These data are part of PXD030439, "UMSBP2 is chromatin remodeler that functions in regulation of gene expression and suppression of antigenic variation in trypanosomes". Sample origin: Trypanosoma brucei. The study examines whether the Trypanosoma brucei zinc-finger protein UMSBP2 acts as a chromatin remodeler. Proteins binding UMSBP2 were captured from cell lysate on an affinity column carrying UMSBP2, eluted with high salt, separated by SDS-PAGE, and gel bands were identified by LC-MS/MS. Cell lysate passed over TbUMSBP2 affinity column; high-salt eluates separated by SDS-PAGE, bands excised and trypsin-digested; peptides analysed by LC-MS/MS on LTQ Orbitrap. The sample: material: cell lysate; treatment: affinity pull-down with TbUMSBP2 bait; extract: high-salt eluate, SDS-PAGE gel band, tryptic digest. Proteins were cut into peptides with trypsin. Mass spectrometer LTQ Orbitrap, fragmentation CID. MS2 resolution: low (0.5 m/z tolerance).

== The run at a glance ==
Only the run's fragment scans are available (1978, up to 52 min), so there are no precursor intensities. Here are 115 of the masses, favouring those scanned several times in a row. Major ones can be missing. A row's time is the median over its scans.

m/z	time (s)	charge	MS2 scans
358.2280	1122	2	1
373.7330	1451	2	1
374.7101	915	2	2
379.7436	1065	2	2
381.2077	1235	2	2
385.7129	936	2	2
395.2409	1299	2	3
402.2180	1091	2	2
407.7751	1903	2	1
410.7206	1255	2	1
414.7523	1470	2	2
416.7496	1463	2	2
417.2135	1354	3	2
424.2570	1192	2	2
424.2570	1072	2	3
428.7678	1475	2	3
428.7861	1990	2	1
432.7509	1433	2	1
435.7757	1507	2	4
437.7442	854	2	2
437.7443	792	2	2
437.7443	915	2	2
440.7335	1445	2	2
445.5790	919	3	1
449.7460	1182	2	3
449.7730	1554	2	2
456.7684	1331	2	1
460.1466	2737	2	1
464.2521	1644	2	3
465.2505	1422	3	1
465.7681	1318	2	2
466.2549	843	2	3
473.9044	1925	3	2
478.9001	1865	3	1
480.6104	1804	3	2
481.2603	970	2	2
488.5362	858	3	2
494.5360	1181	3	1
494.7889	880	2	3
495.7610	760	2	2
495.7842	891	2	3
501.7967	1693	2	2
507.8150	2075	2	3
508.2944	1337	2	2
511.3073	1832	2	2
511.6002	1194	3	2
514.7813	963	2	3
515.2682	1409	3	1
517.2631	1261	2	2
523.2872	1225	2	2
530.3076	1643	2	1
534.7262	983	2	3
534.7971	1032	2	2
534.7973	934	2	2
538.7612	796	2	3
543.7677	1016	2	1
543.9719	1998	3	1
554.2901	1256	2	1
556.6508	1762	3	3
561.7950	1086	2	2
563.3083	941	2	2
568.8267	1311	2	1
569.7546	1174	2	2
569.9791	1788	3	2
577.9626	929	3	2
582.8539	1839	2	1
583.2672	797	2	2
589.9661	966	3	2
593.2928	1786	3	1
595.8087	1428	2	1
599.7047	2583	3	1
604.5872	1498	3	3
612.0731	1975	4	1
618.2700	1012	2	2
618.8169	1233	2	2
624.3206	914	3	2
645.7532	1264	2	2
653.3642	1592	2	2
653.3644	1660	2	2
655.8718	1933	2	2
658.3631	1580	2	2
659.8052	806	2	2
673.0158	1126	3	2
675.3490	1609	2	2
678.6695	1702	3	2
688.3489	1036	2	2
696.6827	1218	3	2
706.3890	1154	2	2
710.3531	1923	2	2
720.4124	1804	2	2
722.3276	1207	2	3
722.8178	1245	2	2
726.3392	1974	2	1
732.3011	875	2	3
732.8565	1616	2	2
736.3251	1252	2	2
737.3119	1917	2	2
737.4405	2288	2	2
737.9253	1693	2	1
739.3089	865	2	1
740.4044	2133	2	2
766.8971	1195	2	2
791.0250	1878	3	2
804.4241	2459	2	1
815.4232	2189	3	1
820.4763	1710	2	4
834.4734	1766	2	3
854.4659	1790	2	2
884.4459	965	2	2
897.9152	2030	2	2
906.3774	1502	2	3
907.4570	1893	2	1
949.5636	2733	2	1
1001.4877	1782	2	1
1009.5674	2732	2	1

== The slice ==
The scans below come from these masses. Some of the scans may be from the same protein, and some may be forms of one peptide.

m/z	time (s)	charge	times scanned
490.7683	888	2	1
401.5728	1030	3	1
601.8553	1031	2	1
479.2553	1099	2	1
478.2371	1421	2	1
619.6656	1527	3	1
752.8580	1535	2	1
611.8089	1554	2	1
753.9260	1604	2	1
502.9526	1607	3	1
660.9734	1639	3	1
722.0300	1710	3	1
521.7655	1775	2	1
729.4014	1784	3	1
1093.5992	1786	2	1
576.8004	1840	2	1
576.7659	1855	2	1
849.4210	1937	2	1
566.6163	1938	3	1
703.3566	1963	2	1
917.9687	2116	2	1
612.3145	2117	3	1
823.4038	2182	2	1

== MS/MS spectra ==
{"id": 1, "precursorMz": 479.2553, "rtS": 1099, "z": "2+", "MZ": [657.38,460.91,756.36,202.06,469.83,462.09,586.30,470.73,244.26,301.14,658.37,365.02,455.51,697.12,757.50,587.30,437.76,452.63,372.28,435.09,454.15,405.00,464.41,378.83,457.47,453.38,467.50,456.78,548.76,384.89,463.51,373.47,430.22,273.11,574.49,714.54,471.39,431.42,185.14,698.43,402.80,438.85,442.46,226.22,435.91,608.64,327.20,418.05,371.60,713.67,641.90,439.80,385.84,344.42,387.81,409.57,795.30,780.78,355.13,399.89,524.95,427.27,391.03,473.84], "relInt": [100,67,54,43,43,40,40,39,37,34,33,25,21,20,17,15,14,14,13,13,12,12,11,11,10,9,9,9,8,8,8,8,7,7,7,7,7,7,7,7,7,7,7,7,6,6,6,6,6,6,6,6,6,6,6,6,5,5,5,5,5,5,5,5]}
Identified fragments: y2 +PK (244.26) | y5 +DQV (586.30) | y6 +A (657.38) | y7 +V (756.36) | y7++ (378.83) | b2 +SN (202.06) | b3 +V (301.14) | b4 +A (372.28) | y2-H2O (226.22) | b2-NH3 (185.14) | b4-NH3 (355.13) | a3 (273.11) | y5 isotope (587.30) | y6 isotope (658.37) | y7 isotope (757.50)
Ranked matches:
1. SNVADQVPK (high)

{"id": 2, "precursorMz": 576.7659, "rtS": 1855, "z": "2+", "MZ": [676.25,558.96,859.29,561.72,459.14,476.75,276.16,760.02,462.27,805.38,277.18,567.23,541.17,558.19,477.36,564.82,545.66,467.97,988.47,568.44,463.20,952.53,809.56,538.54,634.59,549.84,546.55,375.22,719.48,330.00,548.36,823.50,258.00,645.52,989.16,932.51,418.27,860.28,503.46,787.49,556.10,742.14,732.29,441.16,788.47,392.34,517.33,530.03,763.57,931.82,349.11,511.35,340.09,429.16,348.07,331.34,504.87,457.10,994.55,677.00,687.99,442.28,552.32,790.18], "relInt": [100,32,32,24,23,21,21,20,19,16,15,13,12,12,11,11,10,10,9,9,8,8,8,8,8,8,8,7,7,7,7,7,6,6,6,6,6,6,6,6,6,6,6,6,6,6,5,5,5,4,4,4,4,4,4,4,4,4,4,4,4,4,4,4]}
Identified fragments: y2 +EK (276.16) | y3 +V (375.22) | y5 +DW (676.25) | y6 +E (805.38) | y7 +F (952.53) | y7++ (476.75) | b3 +EAF (348.07) | y6-H2O (787.49) | y7-H2O++ (467.97) | b4-H2O (459.14) | b7-H2O (859.29) | b8-H2O (988.47) | b7-H2O isotope (860.28)
Ranked matches:
1. EAFEDWVEK (high)

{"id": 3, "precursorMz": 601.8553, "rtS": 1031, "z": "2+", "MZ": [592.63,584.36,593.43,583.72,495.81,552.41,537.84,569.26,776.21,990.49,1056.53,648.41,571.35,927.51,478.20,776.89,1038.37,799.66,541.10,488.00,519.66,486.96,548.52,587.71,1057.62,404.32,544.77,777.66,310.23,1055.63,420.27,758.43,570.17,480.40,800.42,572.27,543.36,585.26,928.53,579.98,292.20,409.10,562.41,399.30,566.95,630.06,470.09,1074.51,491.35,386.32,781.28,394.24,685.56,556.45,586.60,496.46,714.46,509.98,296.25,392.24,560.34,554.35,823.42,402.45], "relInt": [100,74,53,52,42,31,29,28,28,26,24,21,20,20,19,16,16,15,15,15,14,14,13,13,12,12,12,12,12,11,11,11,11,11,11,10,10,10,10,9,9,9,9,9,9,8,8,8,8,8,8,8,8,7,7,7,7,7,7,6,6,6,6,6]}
Identified fragments: y3 +KEK (404.32) | y5 +ED (648.41) | y8 +TLK (990.49) | y8++ (495.81) | y9++ +L (552.41) | b7 (799.66) | b8 +K (927.51) | b9 +E (1056.53) | y3-H2O (386.32) | y6-H2O (758.43) | b3-H2O (296.25) | b7-H2O (781.28) | a4 (399.30) | precursor-H2O++ (592.63) | b8 isotope (928.53) | b9 isotope (1057.62)
Ranked matches:
1. VLTLKEDKEK (high)

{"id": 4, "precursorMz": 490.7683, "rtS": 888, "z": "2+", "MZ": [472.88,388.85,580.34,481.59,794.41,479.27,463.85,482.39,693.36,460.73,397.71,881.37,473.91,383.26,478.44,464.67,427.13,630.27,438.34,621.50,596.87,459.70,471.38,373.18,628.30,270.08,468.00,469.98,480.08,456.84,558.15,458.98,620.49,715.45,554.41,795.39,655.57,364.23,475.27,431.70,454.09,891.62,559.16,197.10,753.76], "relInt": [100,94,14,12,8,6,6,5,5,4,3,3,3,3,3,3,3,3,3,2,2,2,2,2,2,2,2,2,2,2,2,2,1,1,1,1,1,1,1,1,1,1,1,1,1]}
Identified fragments: y5 (479.27) | y6 +T (580.34) | y7 +I (693.36) | y8 +T (794.41) | y8++ (397.71) | y9 +S (881.37) | y8-H2O++ (388.85) | b4-H2O (383.26) | precursor-H2O++ (481.59) | y5 isotope (480.08) | y8 isotope (795.39)
Ranked matches:
1. VSTITGSSTK (high)

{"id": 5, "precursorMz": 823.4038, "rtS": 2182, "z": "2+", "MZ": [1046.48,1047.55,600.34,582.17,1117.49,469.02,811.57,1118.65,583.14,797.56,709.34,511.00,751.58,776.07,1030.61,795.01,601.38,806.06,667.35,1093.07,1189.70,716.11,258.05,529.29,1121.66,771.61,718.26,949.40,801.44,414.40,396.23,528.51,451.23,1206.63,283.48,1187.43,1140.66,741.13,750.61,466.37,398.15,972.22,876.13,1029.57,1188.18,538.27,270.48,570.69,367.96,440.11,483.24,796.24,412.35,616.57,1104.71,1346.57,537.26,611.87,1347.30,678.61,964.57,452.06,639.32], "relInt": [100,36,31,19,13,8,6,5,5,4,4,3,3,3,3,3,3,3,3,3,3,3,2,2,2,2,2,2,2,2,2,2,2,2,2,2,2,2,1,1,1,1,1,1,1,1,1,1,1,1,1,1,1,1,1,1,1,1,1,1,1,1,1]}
Identified fragments: y7 (949.40) | y8 +P (1046.48) | y9 +A (1117.49) | b6 (529.29) | b7 +A (600.34) | b7-H2O (582.17) | b7-H2O isotope (583.14) | b7 isotope (601.38) | y8 isotope (1047.55) | y9 isotope (1118.65)
Ranked matches:
1. DALSAAAPPYFTYMK (fairly high)

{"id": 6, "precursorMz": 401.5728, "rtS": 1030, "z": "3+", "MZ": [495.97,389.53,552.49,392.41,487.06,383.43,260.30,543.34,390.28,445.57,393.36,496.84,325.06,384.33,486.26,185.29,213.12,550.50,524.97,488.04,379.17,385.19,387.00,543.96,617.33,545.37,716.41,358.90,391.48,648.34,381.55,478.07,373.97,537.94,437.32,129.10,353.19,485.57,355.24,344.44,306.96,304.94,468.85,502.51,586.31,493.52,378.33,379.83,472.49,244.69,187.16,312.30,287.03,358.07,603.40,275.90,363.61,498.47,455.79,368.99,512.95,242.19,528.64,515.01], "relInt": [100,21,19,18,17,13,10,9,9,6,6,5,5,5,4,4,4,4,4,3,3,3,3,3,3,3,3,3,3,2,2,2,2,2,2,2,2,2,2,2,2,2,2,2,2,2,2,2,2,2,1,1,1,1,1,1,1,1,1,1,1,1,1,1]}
The same neutral mass as scan 3, at another charge and at about the same time. Recurring here: scan 3's y5, y8++ and y9++.
Identified fragments: y4++ (260.30) | y5 +E (648.34) | y8++ +TLK (495.97) | y9++ +L (552.49) | b2 +VL (213.12) | y8-H2O++ (487.06) | y9-H2O++ (543.34) | a2 (185.29)
Ranked matches:
1. VLTLKEDKEK (high)

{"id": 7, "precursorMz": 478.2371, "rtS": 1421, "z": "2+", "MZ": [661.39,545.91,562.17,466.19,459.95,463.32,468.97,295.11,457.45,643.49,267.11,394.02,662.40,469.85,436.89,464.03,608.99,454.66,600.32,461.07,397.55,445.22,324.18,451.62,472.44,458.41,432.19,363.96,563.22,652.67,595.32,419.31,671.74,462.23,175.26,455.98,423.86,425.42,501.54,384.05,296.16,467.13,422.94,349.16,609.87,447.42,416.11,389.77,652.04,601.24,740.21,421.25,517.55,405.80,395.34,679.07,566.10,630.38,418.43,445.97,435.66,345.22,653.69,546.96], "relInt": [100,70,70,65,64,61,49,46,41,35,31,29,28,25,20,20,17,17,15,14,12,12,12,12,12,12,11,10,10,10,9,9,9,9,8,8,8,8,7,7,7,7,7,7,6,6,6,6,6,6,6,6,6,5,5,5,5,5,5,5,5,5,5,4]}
Identified fragments: y1 +R (175.26) | y6 (562.17) | y7 +V (661.39) | b2 +FF (295.11) | b3 +V (394.02) | b6 +SGG (595.32) | a2 (267.11) | precursor-H2O++ (468.97) | y6 isotope (563.22) | y7 isotope (662.40)
Ranked matches:
1. FFVSGGADR (low)

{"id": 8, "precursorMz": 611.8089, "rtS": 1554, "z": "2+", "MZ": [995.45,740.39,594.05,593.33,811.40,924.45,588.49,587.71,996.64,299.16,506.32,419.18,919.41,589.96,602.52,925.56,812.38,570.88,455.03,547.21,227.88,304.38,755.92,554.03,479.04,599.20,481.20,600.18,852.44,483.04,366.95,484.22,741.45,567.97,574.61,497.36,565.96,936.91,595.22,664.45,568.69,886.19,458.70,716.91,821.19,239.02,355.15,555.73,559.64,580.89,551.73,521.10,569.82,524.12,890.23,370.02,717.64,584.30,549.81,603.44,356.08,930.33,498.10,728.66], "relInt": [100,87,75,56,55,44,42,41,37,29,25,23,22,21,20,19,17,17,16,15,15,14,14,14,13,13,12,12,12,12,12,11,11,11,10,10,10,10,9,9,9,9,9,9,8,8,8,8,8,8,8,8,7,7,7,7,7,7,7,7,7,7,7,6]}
Identified fragments: y2 +ER (304.38) | y3 +D (419.18) | y4 +S (506.32) | y5 +S (593.33) | y6 +F (740.39) | y7 +A (811.40) | y8 +L (924.45) | y9 +A (995.45) | b3 +VQA (299.16) | b7 (717.64) | b9 +SD (919.41) | y6 isotope (741.45) | y7 isotope (812.38) | y8 isotope (925.56) | y9 isotope (996.64)
Ranked matches:
1. VQALAFSSDER (high)

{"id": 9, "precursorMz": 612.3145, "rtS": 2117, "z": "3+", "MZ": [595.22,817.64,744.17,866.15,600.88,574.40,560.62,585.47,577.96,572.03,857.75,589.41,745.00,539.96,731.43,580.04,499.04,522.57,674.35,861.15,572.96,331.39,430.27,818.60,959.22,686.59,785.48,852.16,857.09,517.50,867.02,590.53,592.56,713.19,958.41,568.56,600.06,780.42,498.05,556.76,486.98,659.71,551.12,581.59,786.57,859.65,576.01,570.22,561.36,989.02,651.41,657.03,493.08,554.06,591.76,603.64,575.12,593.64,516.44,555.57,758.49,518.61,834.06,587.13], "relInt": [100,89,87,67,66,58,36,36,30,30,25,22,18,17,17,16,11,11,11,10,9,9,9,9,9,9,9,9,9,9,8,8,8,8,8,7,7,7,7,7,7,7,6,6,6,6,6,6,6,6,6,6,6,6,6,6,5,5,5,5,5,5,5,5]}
Identified fragments: y3 +ALK (331.39) | y5 +AD (517.50) | y7 +DV (731.43) | y8 +K (859.65) | y8++ (430.27) | y9++ +L (486.98) | y10++ +A (522.57) | y14++ (744.17) | y15++ +M(ox) (817.64) | y16++ +S (861.15) | y16+++ (574.40) | y16-H2O++ (852.16) | b6-NH3 (674.35) | b9-H2O (958.41) | y13++ or b13-H2O++ (686.59)
Ranked matches:
1. NSM(ox)DNITALKDVADALK (high)

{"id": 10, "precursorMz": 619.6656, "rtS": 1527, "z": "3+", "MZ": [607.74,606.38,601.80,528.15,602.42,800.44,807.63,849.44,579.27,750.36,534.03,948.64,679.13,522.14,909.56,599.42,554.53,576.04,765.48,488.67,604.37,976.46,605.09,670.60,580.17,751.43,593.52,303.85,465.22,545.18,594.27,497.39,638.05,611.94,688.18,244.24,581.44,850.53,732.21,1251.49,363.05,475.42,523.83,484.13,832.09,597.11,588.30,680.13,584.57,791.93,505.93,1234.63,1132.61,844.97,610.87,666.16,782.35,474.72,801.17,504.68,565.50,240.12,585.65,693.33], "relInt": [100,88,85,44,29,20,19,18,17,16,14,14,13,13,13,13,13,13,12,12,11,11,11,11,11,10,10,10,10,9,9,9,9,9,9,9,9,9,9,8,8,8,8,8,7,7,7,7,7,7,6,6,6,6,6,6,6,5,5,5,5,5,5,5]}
Identified fragments: y2 +PK (244.24) | y6 (606.38) | y6++ (303.85) | y9 +DST (909.56) | y10++ +V (504.68) | y11++ +V (554.53) | y14++ +PVA (688.18) | y16++ +PQ (800.44) | b7 (750.36) | b8 +V (849.44) | b9 +V (948.64) | b9++ (474.72) | b11++ +DS (576.04) | b12 +T (1251.49) | b16++ (807.63) | y6-H2O (588.30) | b2-H2O (240.12) | b4-H2O (465.22) | b11-H2O (1132.61) | b12-NH3 (1234.63) | b7 isotope (751.43) | b8 isotope (850.53)
Ranked matches:
1. EQPQPVAVVDSTPPPAPK (high)

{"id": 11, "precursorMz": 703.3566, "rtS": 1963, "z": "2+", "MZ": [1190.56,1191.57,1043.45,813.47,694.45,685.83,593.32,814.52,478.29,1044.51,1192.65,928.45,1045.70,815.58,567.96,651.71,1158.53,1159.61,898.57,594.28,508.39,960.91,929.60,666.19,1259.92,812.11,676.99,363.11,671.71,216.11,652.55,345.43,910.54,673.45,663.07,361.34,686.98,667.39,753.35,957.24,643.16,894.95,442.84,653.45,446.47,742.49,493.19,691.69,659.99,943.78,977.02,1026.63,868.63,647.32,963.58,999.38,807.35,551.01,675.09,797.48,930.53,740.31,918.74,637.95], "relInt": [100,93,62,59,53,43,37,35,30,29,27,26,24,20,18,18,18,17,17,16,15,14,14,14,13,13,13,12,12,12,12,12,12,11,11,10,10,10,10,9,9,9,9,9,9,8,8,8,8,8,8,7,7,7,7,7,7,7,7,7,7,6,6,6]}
Identified fragments: y3 +ITK (361.34) | y4 +F (508.39) | y6 +GT (666.19) | y7 +F (813.47) | y8 +D (928.45) | y9 +D (1043.45) | y10 +F (1190.56) | y11++ +K (659.99) | b2 +SK (216.11) | b3 +F (363.11) | b4 +D (478.29) | b5 +D (593.32) | b6 +F (740.31) | b7 +G (797.48) | b8 +T (898.57) | b10 +FI (1158.53) | y8-H2O (910.54) | y9-NH3 (1026.63) | b3-H2O (345.43) | precursor-H2O++ (694.45) | b5 isotope (594.28) | y7 isotope (814.52) | y8 isotope (929.60) | y9 isotope (1044.51) | y10 isotope (1191.57)
Ranked matches:
1. SKFDDFGTFITK (high)

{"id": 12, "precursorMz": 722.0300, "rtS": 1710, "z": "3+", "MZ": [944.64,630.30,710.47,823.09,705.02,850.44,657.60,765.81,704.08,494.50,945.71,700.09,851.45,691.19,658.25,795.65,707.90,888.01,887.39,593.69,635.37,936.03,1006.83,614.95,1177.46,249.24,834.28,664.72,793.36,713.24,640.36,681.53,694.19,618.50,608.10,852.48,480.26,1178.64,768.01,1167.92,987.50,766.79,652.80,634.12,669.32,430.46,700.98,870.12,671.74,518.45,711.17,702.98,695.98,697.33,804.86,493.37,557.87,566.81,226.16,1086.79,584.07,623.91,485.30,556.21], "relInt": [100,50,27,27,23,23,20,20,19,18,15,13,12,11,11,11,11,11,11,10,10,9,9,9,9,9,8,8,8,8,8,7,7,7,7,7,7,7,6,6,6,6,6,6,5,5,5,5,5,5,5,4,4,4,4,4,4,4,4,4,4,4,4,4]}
Identified fragments: y4 (430.46) | y6 +AE (630.30) | y7 +Y (793.36) | y8 +G (850.44) | y9 +H (987.50) | y9++ (494.50) | y11++ +VV (593.69) | y12++ +K (657.60) | y14++ +SE (765.81) | y15++ +D (823.09) | y16++ +E (887.39) | y17++ +N (944.64) | b5 (635.37) | b10 (1177.46) | b13++ +HGY (768.01) | b7-NH3 (834.28) | a2 (249.24) | b11++ or b18-H2O+++ (658.25) | b10 isotope (1178.64)
Ranked matches:
1. YINEDSEKVVHGYAEAAIR (high)

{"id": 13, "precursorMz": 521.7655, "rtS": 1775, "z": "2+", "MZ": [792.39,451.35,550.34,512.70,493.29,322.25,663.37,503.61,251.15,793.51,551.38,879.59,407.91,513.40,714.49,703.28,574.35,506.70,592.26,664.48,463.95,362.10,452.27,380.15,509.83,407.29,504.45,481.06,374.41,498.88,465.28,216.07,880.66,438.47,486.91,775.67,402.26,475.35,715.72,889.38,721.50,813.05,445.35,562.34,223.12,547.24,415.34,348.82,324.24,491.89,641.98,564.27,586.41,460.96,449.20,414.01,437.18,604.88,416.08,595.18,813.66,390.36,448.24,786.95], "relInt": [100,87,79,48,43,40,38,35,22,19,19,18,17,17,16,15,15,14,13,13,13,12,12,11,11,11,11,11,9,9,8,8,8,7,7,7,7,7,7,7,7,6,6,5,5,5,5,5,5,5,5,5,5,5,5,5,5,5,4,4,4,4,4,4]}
Identified fragments: y2 +FR (322.25) | y3 +E (451.35) | y4 +V (550.34) | y5 +L (663.37) | y6 +E (792.39) | y7 +S (879.59) | b2 +YS (251.15) | b3 +E (380.15) | b4 +L (493.29) | b5 +V (592.26) | b6 +E (721.50) | b3-H2O (362.10) | b4-H2O (475.35) | b5-H2O (574.35) | b6-H2O (703.28) | a2 (223.12) | a4 (465.28) | precursor-H2O++ (512.70) | y3 isotope (452.27) | y4 isotope (551.38) | y5 isotope (664.48) | y6 isotope (793.51) | y7 isotope (880.66)
Ranked matches:
1. YSELVEFR (high)

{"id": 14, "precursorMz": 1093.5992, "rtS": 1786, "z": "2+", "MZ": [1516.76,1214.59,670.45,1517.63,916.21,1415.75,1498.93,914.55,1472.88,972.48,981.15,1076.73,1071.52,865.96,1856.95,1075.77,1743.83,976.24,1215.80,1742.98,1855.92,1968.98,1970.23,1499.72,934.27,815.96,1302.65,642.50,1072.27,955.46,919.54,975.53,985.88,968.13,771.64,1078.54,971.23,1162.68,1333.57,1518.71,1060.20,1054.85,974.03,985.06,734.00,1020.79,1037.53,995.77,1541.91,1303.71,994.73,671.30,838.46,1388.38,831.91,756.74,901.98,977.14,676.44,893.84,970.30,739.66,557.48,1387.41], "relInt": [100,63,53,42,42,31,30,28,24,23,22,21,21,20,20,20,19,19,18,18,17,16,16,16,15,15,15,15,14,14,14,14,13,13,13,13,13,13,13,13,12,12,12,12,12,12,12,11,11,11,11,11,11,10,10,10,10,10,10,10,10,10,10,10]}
Identified fragments: y9 (972.48) | y14 (1516.76) | y17++ +TGR (916.21) | b11 (1214.59) | b13 +SN (1415.75) | b16 +TPE (1742.98) | b17 +L (1855.92) | b18 +L (1968.98) | b18++ (985.06) | y9-NH3 (955.46) | y12-H2O (1302.65) | a8 (838.46) | y6 or b6 (670.45) | y12-H2O isotope (1303.71) | y14 isotope (1517.63) | b16 isotope (1743.83) | b17 isotope (1856.95)
Ranked matches:
1. LLETGRPVQGYSNTPELLAK (high)

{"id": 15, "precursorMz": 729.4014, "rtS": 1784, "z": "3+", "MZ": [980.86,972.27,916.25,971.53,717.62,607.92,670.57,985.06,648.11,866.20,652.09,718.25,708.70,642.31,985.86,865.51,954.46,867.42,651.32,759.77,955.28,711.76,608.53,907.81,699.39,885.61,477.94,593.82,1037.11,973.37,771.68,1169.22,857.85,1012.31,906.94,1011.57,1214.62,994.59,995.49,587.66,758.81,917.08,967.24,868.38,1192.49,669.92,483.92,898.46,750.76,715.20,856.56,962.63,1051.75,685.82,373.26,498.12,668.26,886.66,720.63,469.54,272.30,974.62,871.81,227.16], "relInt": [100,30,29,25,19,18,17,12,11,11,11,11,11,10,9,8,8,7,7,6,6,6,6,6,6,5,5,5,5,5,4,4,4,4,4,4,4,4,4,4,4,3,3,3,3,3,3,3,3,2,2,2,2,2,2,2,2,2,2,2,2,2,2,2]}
The same neutral mass as scan 14, in a different charge state and at about the same time. Shared peaks include scan 14's b11, b18++, y9 and y17++.
Identified fragments: y8 (885.61) | y9 +S (972.27) | y11 +GY (1192.49) | y16++ (865.51) | y17++ +T (916.25) | y18++ +E (980.86) | y19++ +L (1037.11) | b2 +LL (227.16) | b9 (994.59) | b11 +GY (1214.62) | b11++ (607.92) | b12++ +S (651.32) | b13++ +N (708.70) | b18++ (985.06) | y9-H2O (954.46) | y18-H2O++ (971.53) | y18-H2O+++ (648.11) | b12-H2O++ or a6 (642.31) | y6 or b6 (670.57) | y8 isotope (886.66) | y9 isotope (973.37)
Ranked matches:
1. LLETGRPVQGYSNTPELLAK (high)

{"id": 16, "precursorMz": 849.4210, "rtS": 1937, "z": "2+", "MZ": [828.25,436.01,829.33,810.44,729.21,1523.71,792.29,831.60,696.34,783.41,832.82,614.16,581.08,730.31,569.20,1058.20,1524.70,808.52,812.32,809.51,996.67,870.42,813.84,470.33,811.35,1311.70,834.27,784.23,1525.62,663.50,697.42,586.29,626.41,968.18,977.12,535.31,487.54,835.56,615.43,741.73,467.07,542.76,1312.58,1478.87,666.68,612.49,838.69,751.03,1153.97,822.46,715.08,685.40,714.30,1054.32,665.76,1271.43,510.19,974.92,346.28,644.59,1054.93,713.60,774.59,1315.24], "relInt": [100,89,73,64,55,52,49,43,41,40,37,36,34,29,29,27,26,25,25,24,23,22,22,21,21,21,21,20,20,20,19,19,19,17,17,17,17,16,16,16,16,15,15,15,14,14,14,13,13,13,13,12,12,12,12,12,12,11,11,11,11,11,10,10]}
Identified fragments: y7 (870.42) | y7++ (436.01) | y9++ +VD (542.76) | y11++ +FV (665.76) | b5 (614.16) | b7 +VD (828.25) | b9 +PE (1054.32) | b11 +TR (1311.70) | b13 +PD (1523.71) | b7-H2O (810.44) | a5 (586.29) | a6 (685.40) | b7-H2O isotope (811.35) | b11 isotope (1312.58) | b13 isotope (1524.70)
Ranked matches:
1. FGYFVVDPETRPDR (high)

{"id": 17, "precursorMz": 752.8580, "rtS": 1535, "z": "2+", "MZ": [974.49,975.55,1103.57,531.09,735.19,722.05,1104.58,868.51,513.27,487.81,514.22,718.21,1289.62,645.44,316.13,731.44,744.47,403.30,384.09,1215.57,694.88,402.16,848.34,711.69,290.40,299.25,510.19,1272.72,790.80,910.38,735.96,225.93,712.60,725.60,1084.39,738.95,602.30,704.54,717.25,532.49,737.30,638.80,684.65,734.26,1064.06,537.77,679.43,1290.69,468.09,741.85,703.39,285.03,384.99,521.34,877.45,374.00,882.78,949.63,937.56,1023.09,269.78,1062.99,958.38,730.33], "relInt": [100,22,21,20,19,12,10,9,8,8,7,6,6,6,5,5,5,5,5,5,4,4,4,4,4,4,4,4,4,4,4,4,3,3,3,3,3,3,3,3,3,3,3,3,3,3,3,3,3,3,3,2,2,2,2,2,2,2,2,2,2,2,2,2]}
Identified fragments: y3 +LDR (403.30) | y5 +AQ (602.30) | y6 +T (703.39) | y8 +SS (877.45) | y9 +P (974.49) | y10 +E (1103.57) | y11 +W (1289.62) | y11++ (645.44) | b3 +NTW (402.16) | b4 +E (531.09) | b11 (1215.57) | b3-H2O (384.09) | b10-H2O (1084.39) | y9 isotope (975.55) | y10 isotope (1104.58) | y11 isotope (1290.69)
Ranked matches:
1. NTWEPSSTAQLDR (high)

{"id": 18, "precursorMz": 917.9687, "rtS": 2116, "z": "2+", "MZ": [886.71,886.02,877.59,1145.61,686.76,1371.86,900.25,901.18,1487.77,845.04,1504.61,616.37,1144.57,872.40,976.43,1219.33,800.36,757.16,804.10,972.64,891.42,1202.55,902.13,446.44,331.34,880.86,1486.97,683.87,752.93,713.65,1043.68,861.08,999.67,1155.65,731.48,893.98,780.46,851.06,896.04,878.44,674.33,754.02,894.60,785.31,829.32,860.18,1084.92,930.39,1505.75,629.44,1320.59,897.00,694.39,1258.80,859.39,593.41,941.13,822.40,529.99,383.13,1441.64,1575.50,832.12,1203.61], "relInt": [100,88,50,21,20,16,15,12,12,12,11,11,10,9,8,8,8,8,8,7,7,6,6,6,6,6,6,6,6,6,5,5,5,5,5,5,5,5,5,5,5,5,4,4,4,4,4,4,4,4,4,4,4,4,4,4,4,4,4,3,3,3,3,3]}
Same neutral mass as scan 9, at another charge and at about the same time. Shared peaks include that scan's y3, y7, y8 and y16++.
Identified fragments: y3 +ALK (331.34) | y4 +D (446.44) | y6 +VA (616.37) | y7 +D (731.48) | y8 +K (859.39) | y9 +L (972.64) | y10 +A (1043.68) | y11 +T (1144.57) | y12++ +I (629.44) | y13 +N (1371.86) | y16++ +SM(ox)D (861.08) | b9 (976.43) | b14 (1504.61) | b16++ +AL (845.04) | b6-NH3 (674.33) | b11-NH3 (1202.55) | b14-NH3 (1487.77) | b11-NH3 isotope (1203.61) | b14 isotope (1505.75)
Ranked matches:
1. NSM(ox)DNITALKDVADALK (high)

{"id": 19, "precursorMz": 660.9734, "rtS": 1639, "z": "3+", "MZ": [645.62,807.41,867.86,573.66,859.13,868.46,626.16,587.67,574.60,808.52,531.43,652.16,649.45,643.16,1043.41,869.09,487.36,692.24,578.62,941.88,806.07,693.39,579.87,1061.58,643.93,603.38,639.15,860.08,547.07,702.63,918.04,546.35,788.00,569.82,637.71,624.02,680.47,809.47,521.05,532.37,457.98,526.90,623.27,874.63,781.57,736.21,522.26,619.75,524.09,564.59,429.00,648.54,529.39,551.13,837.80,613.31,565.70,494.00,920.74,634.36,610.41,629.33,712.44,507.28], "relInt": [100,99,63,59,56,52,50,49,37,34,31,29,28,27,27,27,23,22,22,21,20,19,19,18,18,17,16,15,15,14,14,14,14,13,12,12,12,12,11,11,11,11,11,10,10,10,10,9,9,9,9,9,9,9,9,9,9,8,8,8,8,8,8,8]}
Identified fragments: y5 (507.28) | y8 +GGA (692.24) | y9 +D (807.41) | y12++ +HTI (579.87) | y16++ (788.00) | y17++ +C(cam) (867.86) | b9 (1061.58) | b9++ (531.43) | b10++ +I (587.67) | b11++ +D (645.62) | b13++ +GG (702.63) | b15++ +AS (781.57) | b17++ +DA (874.63) | b18++ +S (918.04) | b5 or y13++ (623.27) | y9 isotope (808.52)
Ranked matches:
1. VFC(cam)DTLSHTIDGGASDASK (high)

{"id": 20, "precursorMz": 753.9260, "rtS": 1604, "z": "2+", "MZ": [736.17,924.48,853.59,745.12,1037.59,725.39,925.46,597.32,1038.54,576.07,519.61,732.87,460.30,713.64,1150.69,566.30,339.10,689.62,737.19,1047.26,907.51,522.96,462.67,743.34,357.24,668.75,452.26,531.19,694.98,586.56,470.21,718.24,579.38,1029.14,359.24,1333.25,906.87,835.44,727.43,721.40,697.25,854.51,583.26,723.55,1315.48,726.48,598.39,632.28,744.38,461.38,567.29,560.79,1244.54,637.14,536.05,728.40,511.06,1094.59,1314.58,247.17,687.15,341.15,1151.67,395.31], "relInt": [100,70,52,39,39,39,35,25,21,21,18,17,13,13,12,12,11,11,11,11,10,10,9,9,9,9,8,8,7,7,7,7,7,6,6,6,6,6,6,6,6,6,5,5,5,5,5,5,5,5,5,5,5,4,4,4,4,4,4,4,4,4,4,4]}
Identified fragments: y3 +IAR (359.24) | y4 +T (460.30) | y5 +H (597.32) | y6 +Q (725.39) | y7 +Q (853.59) | y8 +A (924.48) | y8++ (462.67) | y9 +L (1037.59) | y9++ (519.61) | y10 +L (1150.69) | y10++ (576.07) | y12++ +NI (689.62) | b3 +ENI (357.24) | b4 +L (470.21) | b5 +L (583.26) | y3-H2O (341.15) | y5-H2O (579.38) | y7-H2O (835.44) | y8-NH3 (907.51) | b3-H2O (339.10) | b4-H2O (452.26) | b5-NH3 (566.30) | precursor-H2O++ (745.12) | y4 isotope (461.38) | b5-NH3 isotope (567.29) | y5 isotope (598.39) | y6 isotope (726.48) | y7 isotope (854.51) | y8 isotope (925.46) | y9 isotope (1038.54) | y10 isotope (1151.67)
Ranked matches:
1. ENILLAQQHTIAR (high)

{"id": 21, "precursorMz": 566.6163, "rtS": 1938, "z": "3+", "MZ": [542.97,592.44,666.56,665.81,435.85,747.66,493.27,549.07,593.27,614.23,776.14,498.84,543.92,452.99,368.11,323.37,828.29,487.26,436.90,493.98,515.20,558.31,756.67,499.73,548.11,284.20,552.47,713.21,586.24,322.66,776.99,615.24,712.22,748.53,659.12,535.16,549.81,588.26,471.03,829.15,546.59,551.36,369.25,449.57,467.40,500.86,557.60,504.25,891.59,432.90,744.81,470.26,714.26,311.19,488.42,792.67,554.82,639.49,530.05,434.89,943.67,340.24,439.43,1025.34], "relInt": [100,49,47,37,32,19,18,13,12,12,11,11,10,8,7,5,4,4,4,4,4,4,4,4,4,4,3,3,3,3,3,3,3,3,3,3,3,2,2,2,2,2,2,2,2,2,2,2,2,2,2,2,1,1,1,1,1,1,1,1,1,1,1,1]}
The same neutral mass as scan 16, at another charge and at about the same time. Recurring here: scan 16's b5, b7, y7++, y9++ and y11++.
Identified fragments: y5++ (322.66) | y7++ +PE (435.85) | y8++ +D (493.27) | y9++ +V (542.97) | y10++ +V (592.44) | y11++ +F (665.81) | y12++ +Y (747.66) | y12+++ (498.84) | y13++ +G (776.14) | b3 +FGY (368.11) | b4 +F (515.20) | b5 +V (614.23) | b6 +V (713.21) | b7 +D (828.29) | a5 (586.24) | b3 isotope (369.25) | b5 isotope (615.24) | b6 isotope (714.26) | b7 isotope (829.15)
Ranked matches:
1. FGYFVVDPETRPDR (high)

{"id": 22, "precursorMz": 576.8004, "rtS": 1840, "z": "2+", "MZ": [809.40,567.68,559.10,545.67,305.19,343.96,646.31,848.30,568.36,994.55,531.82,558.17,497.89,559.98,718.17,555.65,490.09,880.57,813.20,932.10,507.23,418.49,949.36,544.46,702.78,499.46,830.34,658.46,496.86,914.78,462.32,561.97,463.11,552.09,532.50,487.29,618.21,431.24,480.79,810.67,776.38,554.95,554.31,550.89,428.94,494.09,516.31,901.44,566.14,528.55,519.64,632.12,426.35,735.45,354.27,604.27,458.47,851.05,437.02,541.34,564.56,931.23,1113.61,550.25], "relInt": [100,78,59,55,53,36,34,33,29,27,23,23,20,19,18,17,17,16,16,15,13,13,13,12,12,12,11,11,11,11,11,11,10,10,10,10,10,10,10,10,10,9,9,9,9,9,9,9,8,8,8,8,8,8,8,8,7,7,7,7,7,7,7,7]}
Identified fragments: y3 +TGK (305.19) | y4 +L (418.49) | y6 +DI (646.31) | y7 +Y (809.40) | y8 +A (880.57) | y9 +N (994.55) | y9++ (497.89) | b4 (343.96) | b5 +Y (507.23) | b7 +DI (735.45) | b8 +L (848.30) | b9 +T (949.36) | b6-H2O (604.27) | b8-H2O (830.34) | precursor-H2O++ (567.68)
Ranked matches:
1. GTNAYDILTGK (high)

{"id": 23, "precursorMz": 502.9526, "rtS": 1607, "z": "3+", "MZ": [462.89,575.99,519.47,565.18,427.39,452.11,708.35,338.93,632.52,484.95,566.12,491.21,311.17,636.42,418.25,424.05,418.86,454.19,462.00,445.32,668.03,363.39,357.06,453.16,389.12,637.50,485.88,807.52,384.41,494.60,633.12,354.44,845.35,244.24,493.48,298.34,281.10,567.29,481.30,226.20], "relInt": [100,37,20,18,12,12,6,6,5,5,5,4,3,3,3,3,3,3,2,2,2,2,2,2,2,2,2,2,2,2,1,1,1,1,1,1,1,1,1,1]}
Same neutral mass as scan 20, at another charge and at about the same time. Recurring here: that scan's y8++, y9++ and y10++.
Identified fragments: y7++ (427.39) | y8++ +A (462.89) | y9++ +L (519.47) | y10++ +L (575.99) | y11++ +I (632.52) | y6-NH3 (708.35) | y7-H2O++ (418.25) | b4-H2O (452.11) | b5-H2O (565.18) | b6-H2O (636.42) | b4-H2O isotope (453.16) | b5-H2O isotope (566.12) | b6-H2O isotope (637.50)
Ranked matches:
1. ENILLAQQHTIAR (high)

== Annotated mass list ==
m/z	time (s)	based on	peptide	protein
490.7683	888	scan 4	VSTITGSSTK	Tb07.26A24.860
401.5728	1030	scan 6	VLTLKEDKEK	glutamine--tRNA ligase (Q38F32)
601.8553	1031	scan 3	VLTLKEDKEK	glutamine--tRNA ligase (Q38F32)
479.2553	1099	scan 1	SNVADQVPK	Tb03.48K5.360
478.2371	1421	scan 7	FFVSGGADR (uncertain)	Cilia- and flagella-associated protein 52 (Q384Q0), if the peptide is right
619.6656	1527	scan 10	EQPQPVAVVDSTPPPAPK	Tb07.26A24.860
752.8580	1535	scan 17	NTWEPSSTAQLDR	Tb07.26A24.860
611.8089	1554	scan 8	VQALAFSSDER	Cilia- and flagella-associated protein 52 (Q384Q0)
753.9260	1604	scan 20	ENILLAQQHTIAR	Tb07.26A24.860
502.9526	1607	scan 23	ENILLAQQHTIAR	Tb07.26A24.860
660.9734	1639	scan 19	VFC(cam)DTLSHTIDGGASDASK	Tb03.48K5.360
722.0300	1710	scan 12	YINEDSEKVVHGYAEAAIR	glutamine--tRNA ligase (Q38F32)
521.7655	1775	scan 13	YSELVEFR	Tb07.26A24.860
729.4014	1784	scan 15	LLETGRPVQGYSNTPELLAK	glutamine--tRNA ligase (Q38F32)
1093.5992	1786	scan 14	LLETGRPVQGYSNTPELLAK	glutamine--tRNA ligase (Q38F32)
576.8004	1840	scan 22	GTNAYDILTGK	Tb03.48K5.360
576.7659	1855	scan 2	EAFEDWVEK	Tb07.26A24.860
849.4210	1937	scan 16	FGYFVVDPETRPDR	glutamine--tRNA ligase (Q38F32)
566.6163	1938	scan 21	FGYFVVDPETRPDR	glutamine--tRNA ligase (Q38F32)
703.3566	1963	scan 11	SKFDDFGTFITK	Tb07.26A24.860
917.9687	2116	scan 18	NSM(ox)DNITALKDVADALK	Tb07.26A24.860
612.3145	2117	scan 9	NSM(ox)DNITALKDVADALK	Tb07.26A24.860
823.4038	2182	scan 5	DALSAAAPPYFTYMK	Tb07.26A24.860

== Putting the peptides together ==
- Scans 1, 19 and 22: 3 peptides of Dynamin, putative (Tb03.48K5.360, Q582Q9). These scans cover residues 211-221, 332-350 and 584-592 of its 660 residues.
- Scans 2, 4, 5, 9, 10, 11, 13, 17, 18, 20 and 23: 9 peptides of PX domain-containing protein (Tb07.26A24.860, Q57X66). These scans cover residues 47-64, 126-138, 140-147, 166-190, 217-225, 256-265 and 344-375 of its 528 residues.
- Scans 3, 6, 12, 14, 15, 16 and 21: 4 peptides of glutamine--tRNA ligase (Tb09.160.3730, Q38F32). These scans cover residues 74-93, 553-571, 584-597 and 603-612 of its 627 residues.